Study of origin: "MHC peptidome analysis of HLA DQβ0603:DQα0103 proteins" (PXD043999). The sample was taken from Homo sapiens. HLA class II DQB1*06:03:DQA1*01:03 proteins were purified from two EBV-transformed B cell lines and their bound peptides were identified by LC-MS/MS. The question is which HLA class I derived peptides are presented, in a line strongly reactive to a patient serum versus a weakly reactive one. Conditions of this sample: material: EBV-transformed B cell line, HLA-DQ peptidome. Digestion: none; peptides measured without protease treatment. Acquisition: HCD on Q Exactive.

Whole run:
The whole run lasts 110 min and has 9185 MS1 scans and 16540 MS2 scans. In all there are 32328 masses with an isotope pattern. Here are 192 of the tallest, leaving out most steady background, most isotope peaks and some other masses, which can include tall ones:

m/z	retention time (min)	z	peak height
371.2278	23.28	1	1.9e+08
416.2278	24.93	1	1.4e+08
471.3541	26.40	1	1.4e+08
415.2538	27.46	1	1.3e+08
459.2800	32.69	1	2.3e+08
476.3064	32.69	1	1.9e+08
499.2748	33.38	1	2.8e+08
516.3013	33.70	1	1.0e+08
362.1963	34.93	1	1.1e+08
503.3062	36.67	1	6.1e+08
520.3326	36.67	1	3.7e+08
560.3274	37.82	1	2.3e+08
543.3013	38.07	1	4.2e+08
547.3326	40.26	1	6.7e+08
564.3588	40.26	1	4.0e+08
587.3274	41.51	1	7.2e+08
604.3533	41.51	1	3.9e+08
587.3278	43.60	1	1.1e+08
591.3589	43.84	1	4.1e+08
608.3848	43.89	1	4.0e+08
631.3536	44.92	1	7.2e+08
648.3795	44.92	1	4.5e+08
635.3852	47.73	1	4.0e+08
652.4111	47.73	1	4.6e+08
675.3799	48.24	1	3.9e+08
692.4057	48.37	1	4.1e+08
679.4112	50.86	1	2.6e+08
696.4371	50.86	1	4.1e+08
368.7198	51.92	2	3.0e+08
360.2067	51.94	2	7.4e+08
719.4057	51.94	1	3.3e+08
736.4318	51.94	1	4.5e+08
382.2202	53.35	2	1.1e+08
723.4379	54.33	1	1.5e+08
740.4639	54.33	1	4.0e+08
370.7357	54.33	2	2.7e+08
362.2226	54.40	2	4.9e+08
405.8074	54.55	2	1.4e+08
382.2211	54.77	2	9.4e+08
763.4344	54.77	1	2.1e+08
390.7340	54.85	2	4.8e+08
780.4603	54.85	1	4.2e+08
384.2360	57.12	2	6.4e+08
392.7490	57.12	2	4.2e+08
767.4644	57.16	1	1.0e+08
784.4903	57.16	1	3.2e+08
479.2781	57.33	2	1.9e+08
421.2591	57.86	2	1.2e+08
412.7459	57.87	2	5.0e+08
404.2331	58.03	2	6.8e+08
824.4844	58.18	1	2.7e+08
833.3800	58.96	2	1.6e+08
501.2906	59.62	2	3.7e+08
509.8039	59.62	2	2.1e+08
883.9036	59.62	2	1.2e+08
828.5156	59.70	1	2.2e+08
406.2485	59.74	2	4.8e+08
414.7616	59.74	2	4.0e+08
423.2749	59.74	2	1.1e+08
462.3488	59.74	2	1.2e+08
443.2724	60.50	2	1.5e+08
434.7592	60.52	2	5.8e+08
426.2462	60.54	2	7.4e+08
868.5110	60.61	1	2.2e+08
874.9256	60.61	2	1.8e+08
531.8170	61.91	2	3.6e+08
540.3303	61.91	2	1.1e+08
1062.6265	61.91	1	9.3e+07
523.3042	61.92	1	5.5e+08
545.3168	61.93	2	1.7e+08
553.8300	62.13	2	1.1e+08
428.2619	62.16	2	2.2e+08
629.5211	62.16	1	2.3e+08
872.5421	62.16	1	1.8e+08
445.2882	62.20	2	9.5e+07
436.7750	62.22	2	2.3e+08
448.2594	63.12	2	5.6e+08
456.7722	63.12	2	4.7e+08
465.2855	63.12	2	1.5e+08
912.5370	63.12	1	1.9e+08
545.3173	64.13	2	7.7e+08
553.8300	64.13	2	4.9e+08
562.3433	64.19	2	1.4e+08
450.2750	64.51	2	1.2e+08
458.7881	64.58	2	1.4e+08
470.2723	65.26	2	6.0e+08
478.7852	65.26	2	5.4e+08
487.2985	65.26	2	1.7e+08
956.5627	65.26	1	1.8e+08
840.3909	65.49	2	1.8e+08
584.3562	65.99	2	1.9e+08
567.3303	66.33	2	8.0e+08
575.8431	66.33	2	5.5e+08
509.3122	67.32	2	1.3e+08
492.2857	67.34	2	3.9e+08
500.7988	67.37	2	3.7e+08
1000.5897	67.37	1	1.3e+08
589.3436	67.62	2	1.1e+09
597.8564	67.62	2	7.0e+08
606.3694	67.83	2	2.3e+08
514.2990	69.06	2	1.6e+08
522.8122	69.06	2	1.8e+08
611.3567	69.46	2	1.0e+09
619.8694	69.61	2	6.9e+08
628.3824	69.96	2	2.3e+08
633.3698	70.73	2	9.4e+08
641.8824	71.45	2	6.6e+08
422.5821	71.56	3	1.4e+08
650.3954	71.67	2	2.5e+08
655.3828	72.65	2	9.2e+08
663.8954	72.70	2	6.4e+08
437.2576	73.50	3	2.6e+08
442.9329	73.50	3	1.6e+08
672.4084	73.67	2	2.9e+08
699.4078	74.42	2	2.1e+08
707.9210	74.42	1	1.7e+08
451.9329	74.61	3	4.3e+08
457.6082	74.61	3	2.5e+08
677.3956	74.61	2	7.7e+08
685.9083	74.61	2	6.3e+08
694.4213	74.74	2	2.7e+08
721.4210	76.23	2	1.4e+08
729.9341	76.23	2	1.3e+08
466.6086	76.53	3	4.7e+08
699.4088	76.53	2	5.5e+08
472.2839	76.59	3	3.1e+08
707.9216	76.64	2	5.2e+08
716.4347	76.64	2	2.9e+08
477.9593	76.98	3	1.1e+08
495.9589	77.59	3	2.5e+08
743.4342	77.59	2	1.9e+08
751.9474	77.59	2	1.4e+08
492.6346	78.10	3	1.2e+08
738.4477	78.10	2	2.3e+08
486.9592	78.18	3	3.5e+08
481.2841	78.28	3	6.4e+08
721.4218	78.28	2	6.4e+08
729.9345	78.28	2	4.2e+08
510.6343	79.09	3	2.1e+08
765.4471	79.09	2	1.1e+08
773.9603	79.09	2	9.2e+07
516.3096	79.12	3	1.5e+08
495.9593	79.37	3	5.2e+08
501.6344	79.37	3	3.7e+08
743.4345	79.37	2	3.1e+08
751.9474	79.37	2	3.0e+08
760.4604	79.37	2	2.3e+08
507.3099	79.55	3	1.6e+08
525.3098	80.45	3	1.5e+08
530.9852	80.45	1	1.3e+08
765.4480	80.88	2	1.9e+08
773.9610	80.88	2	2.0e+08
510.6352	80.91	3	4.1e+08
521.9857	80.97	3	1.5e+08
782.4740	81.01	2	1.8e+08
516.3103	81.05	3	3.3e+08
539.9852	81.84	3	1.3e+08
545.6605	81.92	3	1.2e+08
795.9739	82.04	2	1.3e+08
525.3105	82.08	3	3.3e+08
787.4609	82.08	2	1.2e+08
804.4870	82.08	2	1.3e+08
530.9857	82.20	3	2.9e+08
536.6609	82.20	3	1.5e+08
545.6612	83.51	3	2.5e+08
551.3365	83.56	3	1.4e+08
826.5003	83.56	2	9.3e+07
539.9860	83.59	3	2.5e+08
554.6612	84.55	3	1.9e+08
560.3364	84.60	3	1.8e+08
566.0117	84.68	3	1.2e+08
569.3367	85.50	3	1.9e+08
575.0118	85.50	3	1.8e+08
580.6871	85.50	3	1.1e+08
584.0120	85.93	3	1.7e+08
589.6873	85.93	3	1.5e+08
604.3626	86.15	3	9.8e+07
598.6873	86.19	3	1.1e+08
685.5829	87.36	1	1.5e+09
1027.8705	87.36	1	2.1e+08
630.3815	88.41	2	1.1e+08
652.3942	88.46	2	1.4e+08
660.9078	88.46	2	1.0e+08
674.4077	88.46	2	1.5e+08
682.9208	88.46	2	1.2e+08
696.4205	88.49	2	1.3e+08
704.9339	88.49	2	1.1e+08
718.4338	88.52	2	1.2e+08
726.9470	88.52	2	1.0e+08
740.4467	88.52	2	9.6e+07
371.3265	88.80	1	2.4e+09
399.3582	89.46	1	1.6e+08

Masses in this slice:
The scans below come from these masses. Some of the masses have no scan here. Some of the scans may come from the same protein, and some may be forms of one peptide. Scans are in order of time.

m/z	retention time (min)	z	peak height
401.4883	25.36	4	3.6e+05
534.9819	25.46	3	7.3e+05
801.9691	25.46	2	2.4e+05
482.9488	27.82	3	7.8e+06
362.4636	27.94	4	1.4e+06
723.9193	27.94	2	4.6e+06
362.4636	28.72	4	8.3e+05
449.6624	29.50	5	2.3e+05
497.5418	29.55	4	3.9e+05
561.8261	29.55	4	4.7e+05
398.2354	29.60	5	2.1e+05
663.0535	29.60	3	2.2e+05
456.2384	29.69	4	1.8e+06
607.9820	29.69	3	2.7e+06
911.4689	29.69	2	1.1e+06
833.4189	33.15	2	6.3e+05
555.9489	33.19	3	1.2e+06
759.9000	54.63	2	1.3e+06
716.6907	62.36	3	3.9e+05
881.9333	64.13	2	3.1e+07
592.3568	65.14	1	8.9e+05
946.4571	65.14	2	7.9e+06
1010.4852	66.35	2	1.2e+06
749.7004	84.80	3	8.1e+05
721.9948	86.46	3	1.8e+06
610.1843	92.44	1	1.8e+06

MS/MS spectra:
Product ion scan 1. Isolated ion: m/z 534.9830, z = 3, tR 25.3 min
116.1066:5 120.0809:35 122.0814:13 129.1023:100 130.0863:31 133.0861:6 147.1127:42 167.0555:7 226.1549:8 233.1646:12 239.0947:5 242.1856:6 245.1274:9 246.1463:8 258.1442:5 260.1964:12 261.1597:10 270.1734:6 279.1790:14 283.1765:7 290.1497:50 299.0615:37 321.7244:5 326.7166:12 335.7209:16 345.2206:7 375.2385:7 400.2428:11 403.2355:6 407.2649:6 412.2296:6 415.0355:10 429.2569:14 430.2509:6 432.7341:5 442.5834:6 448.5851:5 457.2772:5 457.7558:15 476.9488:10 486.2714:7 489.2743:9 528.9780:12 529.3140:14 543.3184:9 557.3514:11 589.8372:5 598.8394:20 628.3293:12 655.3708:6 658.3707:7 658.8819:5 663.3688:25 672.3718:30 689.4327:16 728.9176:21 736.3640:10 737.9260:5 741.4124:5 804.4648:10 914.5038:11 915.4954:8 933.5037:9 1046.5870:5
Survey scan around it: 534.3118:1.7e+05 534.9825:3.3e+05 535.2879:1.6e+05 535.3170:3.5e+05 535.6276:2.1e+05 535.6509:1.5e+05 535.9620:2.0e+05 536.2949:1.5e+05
Peaks accounted for: 129.10 y1-18, 147.11 y1, 120.08 imm F, 130.09 y1-17, 672.37 b12^2, 663.37 b12-18^2, 728.92 b13^2, 598.84 b11^2, 335.72 b6^2, 689.43 y6, 457.76 b8^2, 529.31 precursor-18^3 isotope, 279.18 b5^2, 429.26 b4, 233.16 int FL-28, 260.20 y2, 528.98 precursor-18^3, 326.72 b6-18^2, 914.50 b8, 557.35 b5, 400.24 b7^2, 804.46 y7, 261.16 int FL, 933.50 y8, 915.50 y8-18, 226.15 int PK, 486.27 b9^2, 345.22 y6^2, 283.18 int GPK, 407.26 y3, 412.23 b4-17, 270.17 b5-18^2, 242.19 y2-18, 1046.59 y9, 589.84 b11-18^2
Hits:
1. RSGKKLEDGPKFLK, very strong, 99%
Protein: Elongation factor 1-alpha 1 (EEF1A1, P68104) (or a close relative)

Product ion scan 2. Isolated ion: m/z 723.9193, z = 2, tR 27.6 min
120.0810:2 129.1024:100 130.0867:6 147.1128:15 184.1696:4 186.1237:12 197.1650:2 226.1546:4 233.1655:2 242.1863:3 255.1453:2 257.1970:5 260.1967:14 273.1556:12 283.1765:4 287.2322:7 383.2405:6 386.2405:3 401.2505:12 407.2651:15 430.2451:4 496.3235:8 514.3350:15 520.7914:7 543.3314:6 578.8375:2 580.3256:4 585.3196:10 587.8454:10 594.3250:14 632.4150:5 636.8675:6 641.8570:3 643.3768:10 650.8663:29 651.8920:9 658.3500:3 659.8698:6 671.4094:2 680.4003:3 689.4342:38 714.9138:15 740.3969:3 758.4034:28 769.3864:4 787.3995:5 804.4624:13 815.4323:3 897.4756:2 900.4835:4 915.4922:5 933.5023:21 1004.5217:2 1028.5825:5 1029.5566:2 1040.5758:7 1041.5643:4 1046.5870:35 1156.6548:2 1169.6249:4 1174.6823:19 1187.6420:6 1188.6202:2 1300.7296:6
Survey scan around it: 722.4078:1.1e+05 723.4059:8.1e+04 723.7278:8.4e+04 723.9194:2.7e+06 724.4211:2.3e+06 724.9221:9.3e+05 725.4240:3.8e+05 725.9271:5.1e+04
Relative to scan 1, this peptide measures about 156.10 Da lighter. Shared peaks include that scan's y1, y2, y3, y6, y7, y8 and y9. Moved by the same mass, divided by the ion's charge: scan 1's b4 to 273.16 (b3 here), b5 to 401.25 (b4 here), b8 to 758.40 (b7 here), b11^2 to 520.79 (b10^2 here), b12^2 to 594.33 (b11^2 here).
Peaks accounted for: 129.10 y1-18, 689.43 y6, 1046.59 y9, 650.87 b12^2, 758.40 b7, 933.50 y8, 1174.68 y10, 407.27 y3, 714.91 precursor-18^2, 514.34 b5, 147.11 y1, 594.33 b11^2, 260.20 y2, 804.46 y7, 186.12 int GK, 273.16 b3, 401.25 b4, 585.32 b11-18^2, 643.38 b6, 587.85 y10^2, 651.89 y11^2, 496.32 b5-18, 520.79 b10^2, 1040.58 b10, 130.09 y1-17, 1300.73 b12, 383.24 b4-18, 1187.64 b11, 915.49 y8-18, 1028.58 y9-18, 257.20 int KK, 632.42 y5, 283.18 int GPK, 1169.62 b11-18, 226.15 int PK, 430.25 int GPKF, 815.43 b8, 641.86 b12-18^2, 740.40 b7-18, 242.19 y2-18, 680.40 y12^2, 255.15 b3-18, 120.08 imm F, 1029.56 y9-17, 578.84 y10-18^2
Hits:
1. SGKKLEDGPKFLK, very strong, 99%
Protein: Elongation factor 1-alpha 1 (EEF1A1, P68104) (or a close relative)

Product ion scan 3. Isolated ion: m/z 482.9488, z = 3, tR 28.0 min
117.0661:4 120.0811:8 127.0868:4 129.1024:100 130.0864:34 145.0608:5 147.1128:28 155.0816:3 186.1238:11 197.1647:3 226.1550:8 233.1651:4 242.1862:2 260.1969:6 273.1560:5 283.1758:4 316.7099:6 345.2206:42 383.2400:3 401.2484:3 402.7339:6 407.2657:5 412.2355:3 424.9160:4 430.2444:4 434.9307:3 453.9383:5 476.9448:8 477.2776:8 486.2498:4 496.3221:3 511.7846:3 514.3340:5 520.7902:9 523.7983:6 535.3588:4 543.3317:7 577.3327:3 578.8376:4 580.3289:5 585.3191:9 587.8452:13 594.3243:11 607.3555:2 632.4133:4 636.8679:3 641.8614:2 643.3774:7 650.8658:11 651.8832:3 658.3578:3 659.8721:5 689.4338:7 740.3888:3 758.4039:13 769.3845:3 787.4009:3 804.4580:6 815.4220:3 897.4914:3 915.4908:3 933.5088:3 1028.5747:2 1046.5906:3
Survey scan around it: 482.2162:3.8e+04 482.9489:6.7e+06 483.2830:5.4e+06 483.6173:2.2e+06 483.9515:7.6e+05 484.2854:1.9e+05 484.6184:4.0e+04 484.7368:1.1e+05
Same neutral mass as scan 2, in a different charge state and at about the same time. The peaks in common include scan 2's y2, y3, y5, y6, y7, y8, y9 and y10^2.
Peaks accounted for: 129.10 y1-18, 345.22 y6^2, 130.09 y1-17, 147.11 y1, 758.40 b7, 587.85 y10^2, 594.32 b11^2, 650.87 b12^2, 186.12 int GK, 585.32 b11-18^2, 520.79 b10^2, 477.28 precursor-17^3, 226.16 int PK, 476.94 precursor-18^3, 120.08 imm F, 689.43 y6, 643.38 b6, 523.80 y9^2, 804.46 y7, 316.71 y5^2, 402.73 y7^2, 260.20 y2, 145.06 b2, 453.94 y12^3, 514.33 b5, 407.27 y3, 273.16 b3, 430.24 int GPKF, 117.07 a2, 283.18 int GPK, 127.09 int GP-28, 578.84 y10-18^2, 632.41 y5, 535.36 y4, 815.42 b8, 1046.59 y9, 434.93 y11^3, 383.24 b4-18, 933.51 y8, 511.78 b10-18^2, 401.25 b4, 155.08 int GP, 915.49 y8-18, 740.39 b7-18, 496.32 b5-18, 242.19 y2-18, 1028.57 y9-18, 641.86 b12-18^2
Hits:
1. SGKKLEDGPKFLK, very strong, 99%
Protein: Elongation factor 1-alpha 1 (EEF1A1, P68104) (or a close relative)

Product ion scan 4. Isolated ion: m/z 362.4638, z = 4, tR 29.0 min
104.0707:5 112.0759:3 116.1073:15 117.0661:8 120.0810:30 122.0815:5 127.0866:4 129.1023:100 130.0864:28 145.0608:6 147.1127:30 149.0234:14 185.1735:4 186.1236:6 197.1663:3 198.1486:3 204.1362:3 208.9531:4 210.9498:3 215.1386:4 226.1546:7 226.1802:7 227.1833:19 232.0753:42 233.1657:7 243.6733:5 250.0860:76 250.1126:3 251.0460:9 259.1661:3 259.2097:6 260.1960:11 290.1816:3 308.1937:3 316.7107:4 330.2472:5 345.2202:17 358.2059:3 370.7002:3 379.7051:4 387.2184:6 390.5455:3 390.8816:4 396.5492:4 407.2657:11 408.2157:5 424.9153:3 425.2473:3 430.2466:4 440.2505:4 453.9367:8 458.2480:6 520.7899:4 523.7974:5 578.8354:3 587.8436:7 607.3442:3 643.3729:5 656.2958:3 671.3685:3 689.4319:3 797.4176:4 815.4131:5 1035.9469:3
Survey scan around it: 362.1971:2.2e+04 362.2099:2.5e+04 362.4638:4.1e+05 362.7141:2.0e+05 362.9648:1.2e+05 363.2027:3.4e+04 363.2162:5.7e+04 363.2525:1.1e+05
Same neutral mass as scan 3, at another charge. Recurring here: scan 3's y2, y3, y5^2, y6, y6^2, y9^2, y10^2 and y12^3.
Peaks accounted for: 129.10 y1-18, 120.08 imm F, 147.11 y1, 130.09 y1-17, 345.22 y6^2, 260.20 y2, 407.27 y3, 117.07 a2, 453.94 y12^3, 587.84 y10^2, 458.25 y8-18^2, 145.06 b2, 408.22 b8^2, 523.80 y9^2, 643.37 b6, 520.79 b10^2, 396.55 b11^3, 379.71 b7^2, 316.71 y5^2, 430.25 int GPKF, 797.42 b8-18, 204.14 y3^2, 578.84 y10-18^2, 358.21 precursor-17^4, 689.43 y6, 370.70 b7-18^2, 308.19 y5-17^2
Hits:
1. SGKKLEDGPKFLK, very strong, 99%
Protein: Elongation factor 1-alpha 1 (EEF1A1, P68104) (or a close relative)

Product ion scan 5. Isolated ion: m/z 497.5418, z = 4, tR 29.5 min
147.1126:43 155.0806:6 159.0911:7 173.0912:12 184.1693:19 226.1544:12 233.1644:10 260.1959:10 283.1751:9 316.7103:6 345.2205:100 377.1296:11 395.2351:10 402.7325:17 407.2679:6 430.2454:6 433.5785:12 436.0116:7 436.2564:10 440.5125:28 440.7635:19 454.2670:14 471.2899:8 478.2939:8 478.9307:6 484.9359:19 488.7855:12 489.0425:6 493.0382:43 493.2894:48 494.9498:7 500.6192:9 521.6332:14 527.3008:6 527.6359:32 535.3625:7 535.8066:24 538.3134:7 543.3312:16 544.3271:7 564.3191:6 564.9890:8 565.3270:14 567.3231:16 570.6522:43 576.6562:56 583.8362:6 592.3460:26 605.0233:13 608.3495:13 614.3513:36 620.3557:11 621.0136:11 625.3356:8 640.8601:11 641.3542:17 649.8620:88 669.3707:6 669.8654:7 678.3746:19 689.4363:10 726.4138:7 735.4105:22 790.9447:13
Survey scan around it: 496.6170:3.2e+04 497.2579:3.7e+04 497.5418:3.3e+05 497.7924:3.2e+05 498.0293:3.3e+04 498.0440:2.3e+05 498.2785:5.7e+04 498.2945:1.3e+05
Compared with scan 1, the neutral mass is about 384.21 Da heavier. Shared peaks include that scan's y1, y2, y3, y6 and y6^2. Moved by the same mass, divided by the ion's charge: that scan's b5^2 to 471.29 (b8^2 here), b7^2 to 592.35 (b10^2 here), b8^2 to 649.86 (b11^2 here), b9^2 to 678.37 (b12^2 here), b11^2 to 790.94 (b14^2 here).
Peaks accounted for: 345.22 y6^2, 649.86 b11^2, 576.66 b15^3, 493.29 precursor-17^4, 493.04 precursor-18^4, 147.11 y1, 614.35 b16^3, 527.64 b14^3, 440.51 y15^4, 592.35 b10^2, 678.37 b12^2, 484.94 b13^3, 440.76 y15^4 isotope, 402.73 y7^2, 641.35 b11-17^2, 790.94 b14^2, 433.58 b11^3, 226.15 int PK, 640.86 b11-18^2, 260.20 y2, 689.44 y6, 395.24 b10^3, 283.18 int GPK, 471.29 b8^2, 535.36 y4, 669.87 b12-17^2, 583.84 b10-17^2, 155.08 int GP, 430.25 int GPKF, 669.37 b12-18^2, 316.71 y5^2, 407.27 y3
Hits:
1. IDRRSGKKLEDGPKFLK, very strong, 99%
Protein: Elongation factor 1-alpha 1 (EEF1A1, P68104) (or a close relative)

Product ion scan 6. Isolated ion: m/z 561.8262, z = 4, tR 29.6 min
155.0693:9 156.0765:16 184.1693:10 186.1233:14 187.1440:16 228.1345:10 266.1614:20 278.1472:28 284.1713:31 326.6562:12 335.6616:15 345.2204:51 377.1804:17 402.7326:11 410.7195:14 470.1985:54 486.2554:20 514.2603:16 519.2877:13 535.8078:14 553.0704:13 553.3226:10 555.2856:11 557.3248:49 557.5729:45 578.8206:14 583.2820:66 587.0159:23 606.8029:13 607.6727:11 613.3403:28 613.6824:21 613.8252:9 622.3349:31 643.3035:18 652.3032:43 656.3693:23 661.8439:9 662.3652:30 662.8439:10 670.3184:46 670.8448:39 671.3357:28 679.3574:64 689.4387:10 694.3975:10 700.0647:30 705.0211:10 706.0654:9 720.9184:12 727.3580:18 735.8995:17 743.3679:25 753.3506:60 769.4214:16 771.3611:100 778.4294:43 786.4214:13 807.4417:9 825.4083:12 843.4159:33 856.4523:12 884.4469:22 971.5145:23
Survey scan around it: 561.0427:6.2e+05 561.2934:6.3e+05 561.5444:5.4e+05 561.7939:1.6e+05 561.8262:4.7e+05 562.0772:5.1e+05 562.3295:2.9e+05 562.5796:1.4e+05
Compared with scan 5, the neutral mass is about 257.14 Da heavier. The peaks in common include scan 5's y6, y6^2 and y7^2. Shifted by that mass, divided by the ion's charge: scan 5's b10^2 to 720.92 (b12^2 here), b11^2 to 778.43 (b13^2 here), b11^3 to 519.29 (b13^3 here), b14^3 to 613.34 (b16^3 here), b15^3 to 662.37 (b17^3 here).
Peaks accounted for: 345.22 y6^2, 557.32 precursor-18^4, 557.57 precursor-17^4, 778.43 b13^2, 700.06 b18^3, 662.37 b17^3, 613.34 b16^3, 587.02 y15^3, 486.26 b4, 769.42 b13-18^2, 535.81 b9^2, 519.29 b13^3, 720.92 b12^2, 402.73 y7^2, 689.44 y6
Hits:
1. EKIDRRSGKKLEDGPKFLK, strong, 90%
Protein: Elongation factor 1-alpha 1 (EEF1A1, P68104) (or a close relative)

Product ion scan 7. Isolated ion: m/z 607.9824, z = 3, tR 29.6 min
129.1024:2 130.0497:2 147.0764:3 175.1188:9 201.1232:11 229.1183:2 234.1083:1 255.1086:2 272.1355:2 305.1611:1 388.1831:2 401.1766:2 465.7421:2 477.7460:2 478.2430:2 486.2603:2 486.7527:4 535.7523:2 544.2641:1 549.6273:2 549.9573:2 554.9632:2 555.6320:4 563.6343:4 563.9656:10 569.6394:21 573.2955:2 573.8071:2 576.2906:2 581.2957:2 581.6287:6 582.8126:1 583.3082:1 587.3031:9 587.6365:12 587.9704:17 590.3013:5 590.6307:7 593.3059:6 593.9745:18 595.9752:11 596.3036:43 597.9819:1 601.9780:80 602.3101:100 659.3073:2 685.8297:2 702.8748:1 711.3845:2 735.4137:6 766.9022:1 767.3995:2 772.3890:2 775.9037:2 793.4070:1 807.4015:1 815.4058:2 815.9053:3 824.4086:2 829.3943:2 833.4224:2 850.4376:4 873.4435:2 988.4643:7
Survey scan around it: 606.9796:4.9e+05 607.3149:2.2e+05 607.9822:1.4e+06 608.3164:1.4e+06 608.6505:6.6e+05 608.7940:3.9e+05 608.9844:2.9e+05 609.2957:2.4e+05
Peaks accounted for: 602.31 precursor-17^3, 601.98 precursor-18^3, 569.64 y14^3, 175.12 y1, 735.41 y6, 850.44 y7, 486.75 b8^2, 815.91 b14-17^2, 824.41 b14^2, 535.75 b9-17^2, 815.41 b14-18^2, 478.24 b8-17^2, 477.75 b8-18^2, 255.11 b2-17, 767.40 y13-17^2, 401.18 b3, 573.81 y10-18^2, 711.38 y12^2, 272.14 b2, 685.83 b12-17^2, 833.42 y7-17, 775.90 y13^2, 544.26 b9^2, 702.87 y12-17^2, 582.81 y10^2, 305.16 y2-17, 766.90 y13-18^2
Hits:
1. DRETRSARDTAQIFR, strong, 90%
Protein: HLA class I histocompatibility antigen, alpha chain E (HLA-E, P13747)

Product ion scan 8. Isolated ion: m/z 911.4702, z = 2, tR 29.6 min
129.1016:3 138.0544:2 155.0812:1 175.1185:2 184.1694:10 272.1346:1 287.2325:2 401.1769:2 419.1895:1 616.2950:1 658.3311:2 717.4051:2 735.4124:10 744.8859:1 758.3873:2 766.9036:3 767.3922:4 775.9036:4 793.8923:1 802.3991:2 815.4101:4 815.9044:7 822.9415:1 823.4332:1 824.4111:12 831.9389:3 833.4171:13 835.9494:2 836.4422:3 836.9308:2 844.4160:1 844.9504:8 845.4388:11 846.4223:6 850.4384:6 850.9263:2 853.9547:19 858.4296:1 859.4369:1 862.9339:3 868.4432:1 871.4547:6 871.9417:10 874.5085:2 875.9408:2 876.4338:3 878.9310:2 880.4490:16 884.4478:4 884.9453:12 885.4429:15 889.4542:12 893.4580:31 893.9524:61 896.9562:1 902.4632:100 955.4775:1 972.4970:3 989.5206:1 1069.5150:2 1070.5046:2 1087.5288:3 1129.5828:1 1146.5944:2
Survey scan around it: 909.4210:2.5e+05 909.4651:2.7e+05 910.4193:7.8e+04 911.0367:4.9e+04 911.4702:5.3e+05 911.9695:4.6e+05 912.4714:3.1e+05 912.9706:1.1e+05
The same neutral mass as scan 7, in a different charge state and at about the same time. Recurring here: scan 7's b2, b3, b14^2, y1, y6, y7 and y13^2.
Peaks accounted for: 902.46 precursor-18^2, 853.95 y14^2, 833.42 y7-17, 824.41 b14^2, 845.44 y14-17^2, 735.41 y6, 844.95 y14-18^2, 815.90 b14-17^2, 850.44 y7, 815.41 b14-18^2, 775.90 y13^2, 767.39 y13-17^2, 766.90 y13-18^2, 972.50 b8, 1087.53 b9, 175.12 y1, 401.18 b3, 658.33 b5, 1070.50 b9-17, 717.41 y6-18, 1069.52 b9-18, 1146.59 y10-18, 989.52 y8-17, 272.13 b2
Hits:
1. DRETRSARDTAQIFR, very strong, 99%
Protein: HLA class I histocompatibility antigen, alpha chain E (HLA-E, P13747)

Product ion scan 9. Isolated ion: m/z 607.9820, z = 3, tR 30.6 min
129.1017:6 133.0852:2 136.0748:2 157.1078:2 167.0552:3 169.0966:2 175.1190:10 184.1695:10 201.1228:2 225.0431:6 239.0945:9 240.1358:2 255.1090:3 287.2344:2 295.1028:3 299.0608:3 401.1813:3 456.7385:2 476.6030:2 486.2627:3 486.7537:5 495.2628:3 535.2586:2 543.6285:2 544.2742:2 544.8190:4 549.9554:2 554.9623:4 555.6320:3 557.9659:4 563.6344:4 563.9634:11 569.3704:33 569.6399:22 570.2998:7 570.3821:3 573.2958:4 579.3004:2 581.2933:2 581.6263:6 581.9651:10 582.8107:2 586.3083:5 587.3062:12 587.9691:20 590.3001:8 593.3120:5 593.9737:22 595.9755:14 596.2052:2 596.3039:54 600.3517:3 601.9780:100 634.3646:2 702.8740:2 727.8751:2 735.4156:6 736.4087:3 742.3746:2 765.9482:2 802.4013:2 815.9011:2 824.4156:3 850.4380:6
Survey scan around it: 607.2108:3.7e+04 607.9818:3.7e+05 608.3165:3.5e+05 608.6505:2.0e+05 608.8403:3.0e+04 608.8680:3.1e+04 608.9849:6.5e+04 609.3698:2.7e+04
Same precursor as scan 7. The peaks in common include scan 7's b3, b8^2, b14^2, y1, y6, y7, y10^2 and y14^3.
Peaks accounted for: 601.98 precursor-18^3, 569.64 y14^3, 175.12 y1, 850.44 y7, 735.42 y6, 486.75 b8^2, 255.11 b2-17, 495.26 y8-17^2, 824.42 b14^2, 401.18 b3, 815.90 b14-17^2, 742.37 b13-17^2, 702.87 y12-17^2, 582.81 y10^2, 535.26 b9-18^2, 157.11 y1-18, 634.36 y5
Hits:
1. DRETRSARDTAQIFR, strong, 90%
Protein: HLA class I histocompatibility antigen, alpha chain E (HLA-E, P13747)

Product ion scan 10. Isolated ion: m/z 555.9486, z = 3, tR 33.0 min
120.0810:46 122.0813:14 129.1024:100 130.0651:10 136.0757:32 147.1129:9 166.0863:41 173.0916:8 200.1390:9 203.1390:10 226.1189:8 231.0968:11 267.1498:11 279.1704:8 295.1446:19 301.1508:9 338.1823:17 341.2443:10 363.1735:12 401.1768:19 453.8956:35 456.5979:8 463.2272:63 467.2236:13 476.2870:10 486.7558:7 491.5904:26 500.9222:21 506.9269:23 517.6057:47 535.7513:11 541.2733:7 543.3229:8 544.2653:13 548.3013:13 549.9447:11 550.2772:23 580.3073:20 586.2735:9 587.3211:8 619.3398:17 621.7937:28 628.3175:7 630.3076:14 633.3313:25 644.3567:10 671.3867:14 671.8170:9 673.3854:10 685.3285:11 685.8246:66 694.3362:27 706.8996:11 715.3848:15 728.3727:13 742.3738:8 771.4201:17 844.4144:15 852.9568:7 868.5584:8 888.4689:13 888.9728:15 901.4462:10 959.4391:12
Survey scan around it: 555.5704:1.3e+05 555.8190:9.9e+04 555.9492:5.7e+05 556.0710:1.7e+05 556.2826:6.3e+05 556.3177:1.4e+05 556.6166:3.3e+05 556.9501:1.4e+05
Compared with scan 9, this peptide measures about 156.10 Da lighter. The peaks in common include that scan's b3 and b8^2. Shifted by that mass, divided by the ion's charge: scan 9's y7 to 694.34 (y6 here), y14^3 to 517.61 (y13^3 here).
Peaks accounted for: 685.82 b12-17^2, 517.61 y13^3, 120.08 imm F, 166.09 y1, 621.79 b11-17^2, 694.34 y6, 633.33 y11^2, 550.28 precursor-17^3, 401.18 b3, 630.31 b11^2, 544.27 b9^2, 549.94 precursor-18^3, 685.33 b12-18^2, 535.75 b9-17^2, 301.15 int TAQ, 586.27 b10-17^2, 279.17 y2, 742.37 b13-17^2, 486.76 b8^2
Hits:
1. DRETRSARDTAQIF, strong, 90%
Protein: HLA class I histocompatibility antigen, alpha chain E (HLA-E, P13747)

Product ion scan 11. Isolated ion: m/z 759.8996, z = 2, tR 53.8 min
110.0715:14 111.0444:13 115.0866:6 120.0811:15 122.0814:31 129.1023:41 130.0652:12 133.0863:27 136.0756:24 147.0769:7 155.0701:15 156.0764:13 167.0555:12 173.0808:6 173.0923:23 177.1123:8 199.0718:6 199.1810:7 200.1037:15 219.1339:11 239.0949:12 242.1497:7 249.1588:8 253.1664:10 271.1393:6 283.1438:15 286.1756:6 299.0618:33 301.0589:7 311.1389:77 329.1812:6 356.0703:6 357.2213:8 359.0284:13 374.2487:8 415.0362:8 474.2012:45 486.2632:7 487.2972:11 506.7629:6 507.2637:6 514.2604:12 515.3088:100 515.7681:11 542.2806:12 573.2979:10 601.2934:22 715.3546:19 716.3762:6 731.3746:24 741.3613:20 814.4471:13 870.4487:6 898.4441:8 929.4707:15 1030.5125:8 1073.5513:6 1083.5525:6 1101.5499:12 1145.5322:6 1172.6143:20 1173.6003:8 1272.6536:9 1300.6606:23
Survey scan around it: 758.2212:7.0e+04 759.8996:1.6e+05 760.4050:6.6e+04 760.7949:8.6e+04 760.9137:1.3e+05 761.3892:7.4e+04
Peaks accounted for: 1300.66 b12, 1172.61 b11, 929.47 b8, 814.45 b7, 1101.55 b10, 542.28 b10-18^2, 219.13 y2, 515.77 b9^2, 253.17 b2-17, 573.30 y6-17, 1272.65 a12, 1030.51 b9, 357.22 b3, 1083.55 b10-18, 1145.53 y11-17, 507.26 b9-17^2, 506.76 b9-18^2, 329.18 y3-18
Hits:
1. LRSWTAVDTAAQIS, very strong, 99%
Protein: HLA class I histocompatibility antigen, alpha chain E (HLA-E, P13747)

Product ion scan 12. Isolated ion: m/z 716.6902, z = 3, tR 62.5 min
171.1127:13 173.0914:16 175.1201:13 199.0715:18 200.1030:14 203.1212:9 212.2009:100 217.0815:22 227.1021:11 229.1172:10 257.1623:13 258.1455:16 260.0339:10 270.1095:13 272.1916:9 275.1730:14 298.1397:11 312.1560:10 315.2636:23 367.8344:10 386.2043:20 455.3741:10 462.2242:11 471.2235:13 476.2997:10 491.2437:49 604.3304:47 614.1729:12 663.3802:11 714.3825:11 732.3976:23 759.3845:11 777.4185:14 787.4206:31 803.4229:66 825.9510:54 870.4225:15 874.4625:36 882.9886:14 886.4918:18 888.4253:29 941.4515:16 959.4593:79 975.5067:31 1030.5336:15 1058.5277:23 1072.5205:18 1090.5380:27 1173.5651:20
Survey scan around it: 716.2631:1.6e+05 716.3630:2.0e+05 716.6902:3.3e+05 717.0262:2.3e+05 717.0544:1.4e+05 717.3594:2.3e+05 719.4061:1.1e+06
Peaks accounted for: 959.46 b8, 803.42 y7, 491.24 y4, 604.33 y5, 874.46 y8, 975.51 y9, 888.43 b7, 1090.54 y10, 732.40 y6, 1058.53 b9, 217.08 a2, 386.20 y3-18, 1173.57 b10, 1072.52 y10-18, 258.15 y2-17, 173.09 int TA, 941.45 b8-18, 870.42 b7-18, 1030.53 a9, 200.10 int AQ, 275.17 y2, 257.16 y2-18, 171.11 int AV, 471.22 b8-18^2, 714.38 y6-18, 229.12 int DL
Hits:
1. EDLRSWTAVDTAAQISEQK, very strong, 99%
Protein: HLA class I histocompatibility antigen, alpha chain E (HLA-E, P13747)

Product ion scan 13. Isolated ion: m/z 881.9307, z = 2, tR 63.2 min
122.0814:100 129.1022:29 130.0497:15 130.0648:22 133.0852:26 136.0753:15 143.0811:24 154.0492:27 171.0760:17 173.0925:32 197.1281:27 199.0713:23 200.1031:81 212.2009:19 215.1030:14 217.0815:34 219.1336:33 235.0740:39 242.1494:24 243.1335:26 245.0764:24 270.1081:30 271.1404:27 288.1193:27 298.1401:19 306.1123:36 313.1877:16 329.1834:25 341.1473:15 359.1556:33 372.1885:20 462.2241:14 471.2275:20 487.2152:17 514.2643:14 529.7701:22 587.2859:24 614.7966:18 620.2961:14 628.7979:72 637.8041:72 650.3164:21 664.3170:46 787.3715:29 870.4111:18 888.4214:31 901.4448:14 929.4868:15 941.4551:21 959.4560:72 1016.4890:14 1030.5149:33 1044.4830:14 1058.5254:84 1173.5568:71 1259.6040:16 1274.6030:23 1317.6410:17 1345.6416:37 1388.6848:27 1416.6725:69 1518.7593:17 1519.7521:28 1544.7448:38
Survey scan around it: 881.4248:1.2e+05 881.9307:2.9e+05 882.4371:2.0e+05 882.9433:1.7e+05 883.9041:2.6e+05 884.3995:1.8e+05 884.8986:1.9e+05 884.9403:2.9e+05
Compared with scan 11, this peptide measures about 244.06 Da heavier. The peaks in common include scan 11's y2. Shifted by that mass, divided by the ion's charge: scan 11's b7 to 1058.53 (b9 here), b8 to 1173.56 (b10 here), b9 to 1274.60 (b11 here), b9^2 to 637.80 (b11^2 here), b10 to 1345.64 (b12 here).
Peaks accounted for: 1058.53 b9, 200.10 int AQ, 637.80 b11^2, 959.46 b8, 628.80 b11-18^2, 1173.56 b10, 1416.67 b13, 664.32 b12-18^2, 1544.74 b14, 1345.64 b12, 217.08 a2, 219.13 y2, 359.16 int DTAA, 173.09 int TA, 888.42 b7, 270.11 int DTA-18, 787.37 b6, 1388.68 y13-17, 288.12 int DTA, 271.14 int AAQ, 329.18 y3-18, 587.29 b10^2, 242.15 int QI, 245.08 b2, 143.08 int AA, 1274.60 b11, 529.77 b9^2, 941.46 b8-18, 372.19 int TAAQ, 471.23 b8-18^2, 870.41 b7-18, 1317.64 a12, 313.19 int AQI, 215.10 int VD, 514.26 b4
Hits:
1. EDLRSWTAVDTAAQIS, very strong, 99%
Protein: HLA class I histocompatibility antigen, alpha chain E (HLA-E, P13747)

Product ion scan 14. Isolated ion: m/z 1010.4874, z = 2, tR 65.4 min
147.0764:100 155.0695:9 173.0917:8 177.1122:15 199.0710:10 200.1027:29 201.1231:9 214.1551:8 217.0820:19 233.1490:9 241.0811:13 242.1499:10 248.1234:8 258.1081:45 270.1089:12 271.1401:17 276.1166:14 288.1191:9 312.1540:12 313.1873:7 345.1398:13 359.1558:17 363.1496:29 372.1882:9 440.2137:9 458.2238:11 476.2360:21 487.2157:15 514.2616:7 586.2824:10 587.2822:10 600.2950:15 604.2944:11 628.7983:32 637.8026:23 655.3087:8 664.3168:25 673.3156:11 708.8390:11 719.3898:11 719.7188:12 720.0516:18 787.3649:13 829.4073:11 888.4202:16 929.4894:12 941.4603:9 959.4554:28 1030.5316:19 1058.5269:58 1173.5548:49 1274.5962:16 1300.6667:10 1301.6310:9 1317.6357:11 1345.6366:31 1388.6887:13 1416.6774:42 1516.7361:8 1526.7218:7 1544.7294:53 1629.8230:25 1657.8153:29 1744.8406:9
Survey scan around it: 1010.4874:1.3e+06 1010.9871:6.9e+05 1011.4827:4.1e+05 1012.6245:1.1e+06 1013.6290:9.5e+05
Compared with scan 12, this peptide measures about 128.09 Da lighter. Shared peaks include that scan's b7, b8, b9 and b10. Moved by the same mass: that scan's y4 to 363.15 (y3 here), y5 to 476.24 (y4 here), y6 to 604.29 (y5 here).
Peaks accounted for: 147.08 y1, 1058.53 b9, 1544.73 b14, 1173.55 b10, 258.11 y2-18, 1416.68 b13, 628.80 b11-18^2, 1345.64 b12, 1657.82 b15, 200.10 int AQ, 363.15 y3, 959.46 b8, 664.32 b12-18^2, 1629.82 a15, 637.80 b11^2, 476.24 y4, 217.08 a2, 1030.53 a9, 359.16 int DTAA, 271.14 int AAQ, 888.42 b7, 1274.60 b11, 276.12 y2, 345.14 y3-18, 787.36 b6, 270.11 int DTA-18, 708.84 b13^2, 829.41 b15^2, 604.29 y5, 673.32 b12^2, 458.22 y4-18, 1317.64 a12, 587.28 b10^2, 242.15 int QI, 586.28 y5-18, 201.12 int IS, 288.12 int DTA, 1744.84 b16, 372.19 int TAAQ, 1516.74 a14, 173.09 int TA, 214.16 int QI-28, 514.26 b4, 313.19 int AQI, 1526.72 b14-18
Hits:
1. EDLRSWTAVDTAAQISEQ, very strong, 99%
Protein: HLA class I histocompatibility antigen, alpha chain E (HLA-E, P13747)

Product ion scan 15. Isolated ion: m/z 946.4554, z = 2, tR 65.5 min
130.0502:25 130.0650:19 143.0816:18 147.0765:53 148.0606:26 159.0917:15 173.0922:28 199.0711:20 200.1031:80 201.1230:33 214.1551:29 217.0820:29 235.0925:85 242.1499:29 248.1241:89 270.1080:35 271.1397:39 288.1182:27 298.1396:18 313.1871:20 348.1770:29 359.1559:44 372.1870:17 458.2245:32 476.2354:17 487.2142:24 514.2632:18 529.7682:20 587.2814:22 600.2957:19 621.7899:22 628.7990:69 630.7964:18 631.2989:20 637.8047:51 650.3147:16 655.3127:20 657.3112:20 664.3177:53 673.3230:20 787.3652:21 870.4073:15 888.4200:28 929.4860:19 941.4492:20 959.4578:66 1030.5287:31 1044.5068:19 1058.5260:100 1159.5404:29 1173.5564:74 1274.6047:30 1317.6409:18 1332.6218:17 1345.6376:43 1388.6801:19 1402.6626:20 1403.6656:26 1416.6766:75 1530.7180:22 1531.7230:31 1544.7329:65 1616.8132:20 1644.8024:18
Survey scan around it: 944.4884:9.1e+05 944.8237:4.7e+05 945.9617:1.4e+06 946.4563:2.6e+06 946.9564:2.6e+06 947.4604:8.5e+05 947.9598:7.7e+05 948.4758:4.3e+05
Compared with scan 14, the neutral mass is about 128.06 Da lighter. Recurring here: that scan's b10, b10^2, b11, b11^2, b12, b12^2, b13 and b14. Moved by the same mass: that scan's y3 to 235.09 (y2 here), y4 to 348.18 (y3 here), y5 to 476.24 (y4 here).
Peaks accounted for: 1058.53 b9, 235.09 y2, 200.10 int AQ, 1416.68 b13, 1173.56 b10, 628.80 b11-18^2, 959.46 b8, 1544.73 b14, 664.32 b12-18^2, 637.80 b11^2, 359.16 int DTAA, 1345.64 b12, 271.14 int AAQ, 270.11 int DTA-18, 201.12 int IS, 458.22 y4-18, 1030.53 a9, 1274.60 b11, 217.08 a2, 214.16 int QI-28, 348.18 y3, 242.15 int QI, 888.42 b7, 173.09 int TA, 288.12 int DTA, 148.06 y1, 130.05 y1-18, 587.28 b10^2, 673.32 b12^2, 941.45 b8-18, 313.19 int AQI, 529.77 b9^2, 600.30 y6-18, 1388.68 a13, 514.26 b4, 1317.64 a12, 143.08 int AA, 372.19 int TAAQ, 476.24 y4, 870.41 b7-18, 159.09 imm W
Hits:
1. EDLRSWTAVDTAAQISE, very strong, 99%
Protein: HLA class I histocompatibility antigen, alpha chain E (HLA-E, P13747)

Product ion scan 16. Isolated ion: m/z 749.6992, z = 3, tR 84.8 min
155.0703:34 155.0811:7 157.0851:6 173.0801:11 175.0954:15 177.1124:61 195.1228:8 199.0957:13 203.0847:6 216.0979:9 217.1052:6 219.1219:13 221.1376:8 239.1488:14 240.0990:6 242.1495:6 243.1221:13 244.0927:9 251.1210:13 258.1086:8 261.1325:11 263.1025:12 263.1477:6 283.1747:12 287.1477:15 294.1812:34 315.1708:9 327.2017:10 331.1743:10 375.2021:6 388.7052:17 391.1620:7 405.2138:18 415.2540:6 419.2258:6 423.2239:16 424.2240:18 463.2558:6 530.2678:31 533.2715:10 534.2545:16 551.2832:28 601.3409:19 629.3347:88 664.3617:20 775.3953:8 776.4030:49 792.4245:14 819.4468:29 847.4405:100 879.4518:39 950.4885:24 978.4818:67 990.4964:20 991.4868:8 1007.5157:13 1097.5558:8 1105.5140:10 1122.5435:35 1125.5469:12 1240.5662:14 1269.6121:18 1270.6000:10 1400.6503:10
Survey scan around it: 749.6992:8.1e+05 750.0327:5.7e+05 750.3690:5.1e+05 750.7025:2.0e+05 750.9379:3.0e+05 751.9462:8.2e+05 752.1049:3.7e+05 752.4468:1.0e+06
Peaks accounted for: 847.44 b8, 629.33 b6, 978.48 b9, 776.40 b7, 879.45 y7, 1122.54 y9, 294.18 y2, 530.27 b5, 819.45 a8, 551.28 y4, 950.49 a9, 990.50 y8-17, 664.36 y5, 601.34 a6, 405.21 y3-18, 1269.61 y10, 424.22 b8^2, 388.71 b7^2, 423.22 y3, 534.25 y4-17, 1240.57 b11, 792.42 y6, 1007.52 y8, 263.10 int FD, 1125.55 b10, 533.27 y4-18, 1105.51 y9-17, 1400.65 y11, 315.17 b6^2, 244.09 int DQ, 216.10 int QS, 1097.56 a10, 775.40 y6-17, 258.11 int QE, 391.16 int FDQ, 242.15 int QI, 240.10 int QE-18, 203.08 int AM
Hits:
1. RATSNVFAMFDQSQIQEFK, very strong, 99%
Protein: Myosin regulatory light polypeptide 9 (MYL9, P24844) (or a close relative)

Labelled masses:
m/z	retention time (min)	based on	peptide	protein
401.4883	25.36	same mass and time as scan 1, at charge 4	RSGKKLEDGPKFLK	EEF1A1 (or a close relative)
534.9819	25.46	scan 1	RSGKKLEDGPKFLK	EEF1A1 (or a close relative)
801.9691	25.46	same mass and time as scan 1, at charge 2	RSGKKLEDGPKFLK	EEF1A1 (or a close relative)
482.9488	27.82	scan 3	SGKKLEDGPKFLK	EEF1A1 (or a close relative)
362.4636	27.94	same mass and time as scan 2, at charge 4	SGKKLEDGPKFLK	EEF1A1 (or a close relative)
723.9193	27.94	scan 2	SGKKLEDGPKFLK	EEF1A1 (or a close relative)
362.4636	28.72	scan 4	SGKKLEDGPKFLK	EEF1A1 (or a close relative)
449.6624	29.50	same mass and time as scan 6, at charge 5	EKIDRRSGKKLEDGPKFLK	EEF1A1 (or a close relative)
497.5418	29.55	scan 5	IDRRSGKKLEDGPKFLK	EEF1A1 (or a close relative)
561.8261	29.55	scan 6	EKIDRRSGKKLEDGPKFLK	EEF1A1 (or a close relative)
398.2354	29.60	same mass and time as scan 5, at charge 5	IDRRSGKKLEDGPKFLK	EEF1A1 (or a close relative)
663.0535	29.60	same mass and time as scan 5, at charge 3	IDRRSGKKLEDGPKFLK	EEF1A1 (or a close relative)
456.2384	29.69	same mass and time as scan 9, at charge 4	DRETRSARDTAQIFR	HLA-E
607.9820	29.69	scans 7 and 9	DRETRSARDTAQIFR	HLA-E
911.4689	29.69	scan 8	DRETRSARDTAQIFR	HLA-E
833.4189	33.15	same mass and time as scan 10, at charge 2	DRETRSARDTAQIF	HLA-E
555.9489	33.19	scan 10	DRETRSARDTAQIF	HLA-E
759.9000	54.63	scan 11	LRSWTAVDTAAQIS	HLA-E
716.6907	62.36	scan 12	EDLRSWTAVDTAAQISEQK	HLA-E
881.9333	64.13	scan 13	EDLRSWTAVDTAAQIS	HLA-E
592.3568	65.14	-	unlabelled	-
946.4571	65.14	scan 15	EDLRSWTAVDTAAQISE	HLA-E
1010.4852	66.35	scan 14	EDLRSWTAVDTAAQISEQ	HLA-E
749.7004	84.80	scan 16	RATSNVFAMFDQSQIQEFK	MYL9 (or a close relative)
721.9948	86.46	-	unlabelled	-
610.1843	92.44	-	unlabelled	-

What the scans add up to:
- Scans 1, 2, 3, 4, 5 and 6: 4 peptides of Elongation factor 1-alpha 1 (EEF1A1, P68104). These scans cover residues 377-395 of its 462 residues. Each could also come from a close relative.
- Scans 7, 8, 9, 10, 11, 12, 13, 14 and 15: 7 peptides of HLA class I histocompatibility antigen, alpha chain E (HLA-E, P13747). These scans cover residues 82-96 and 149-167 of its 358 residues.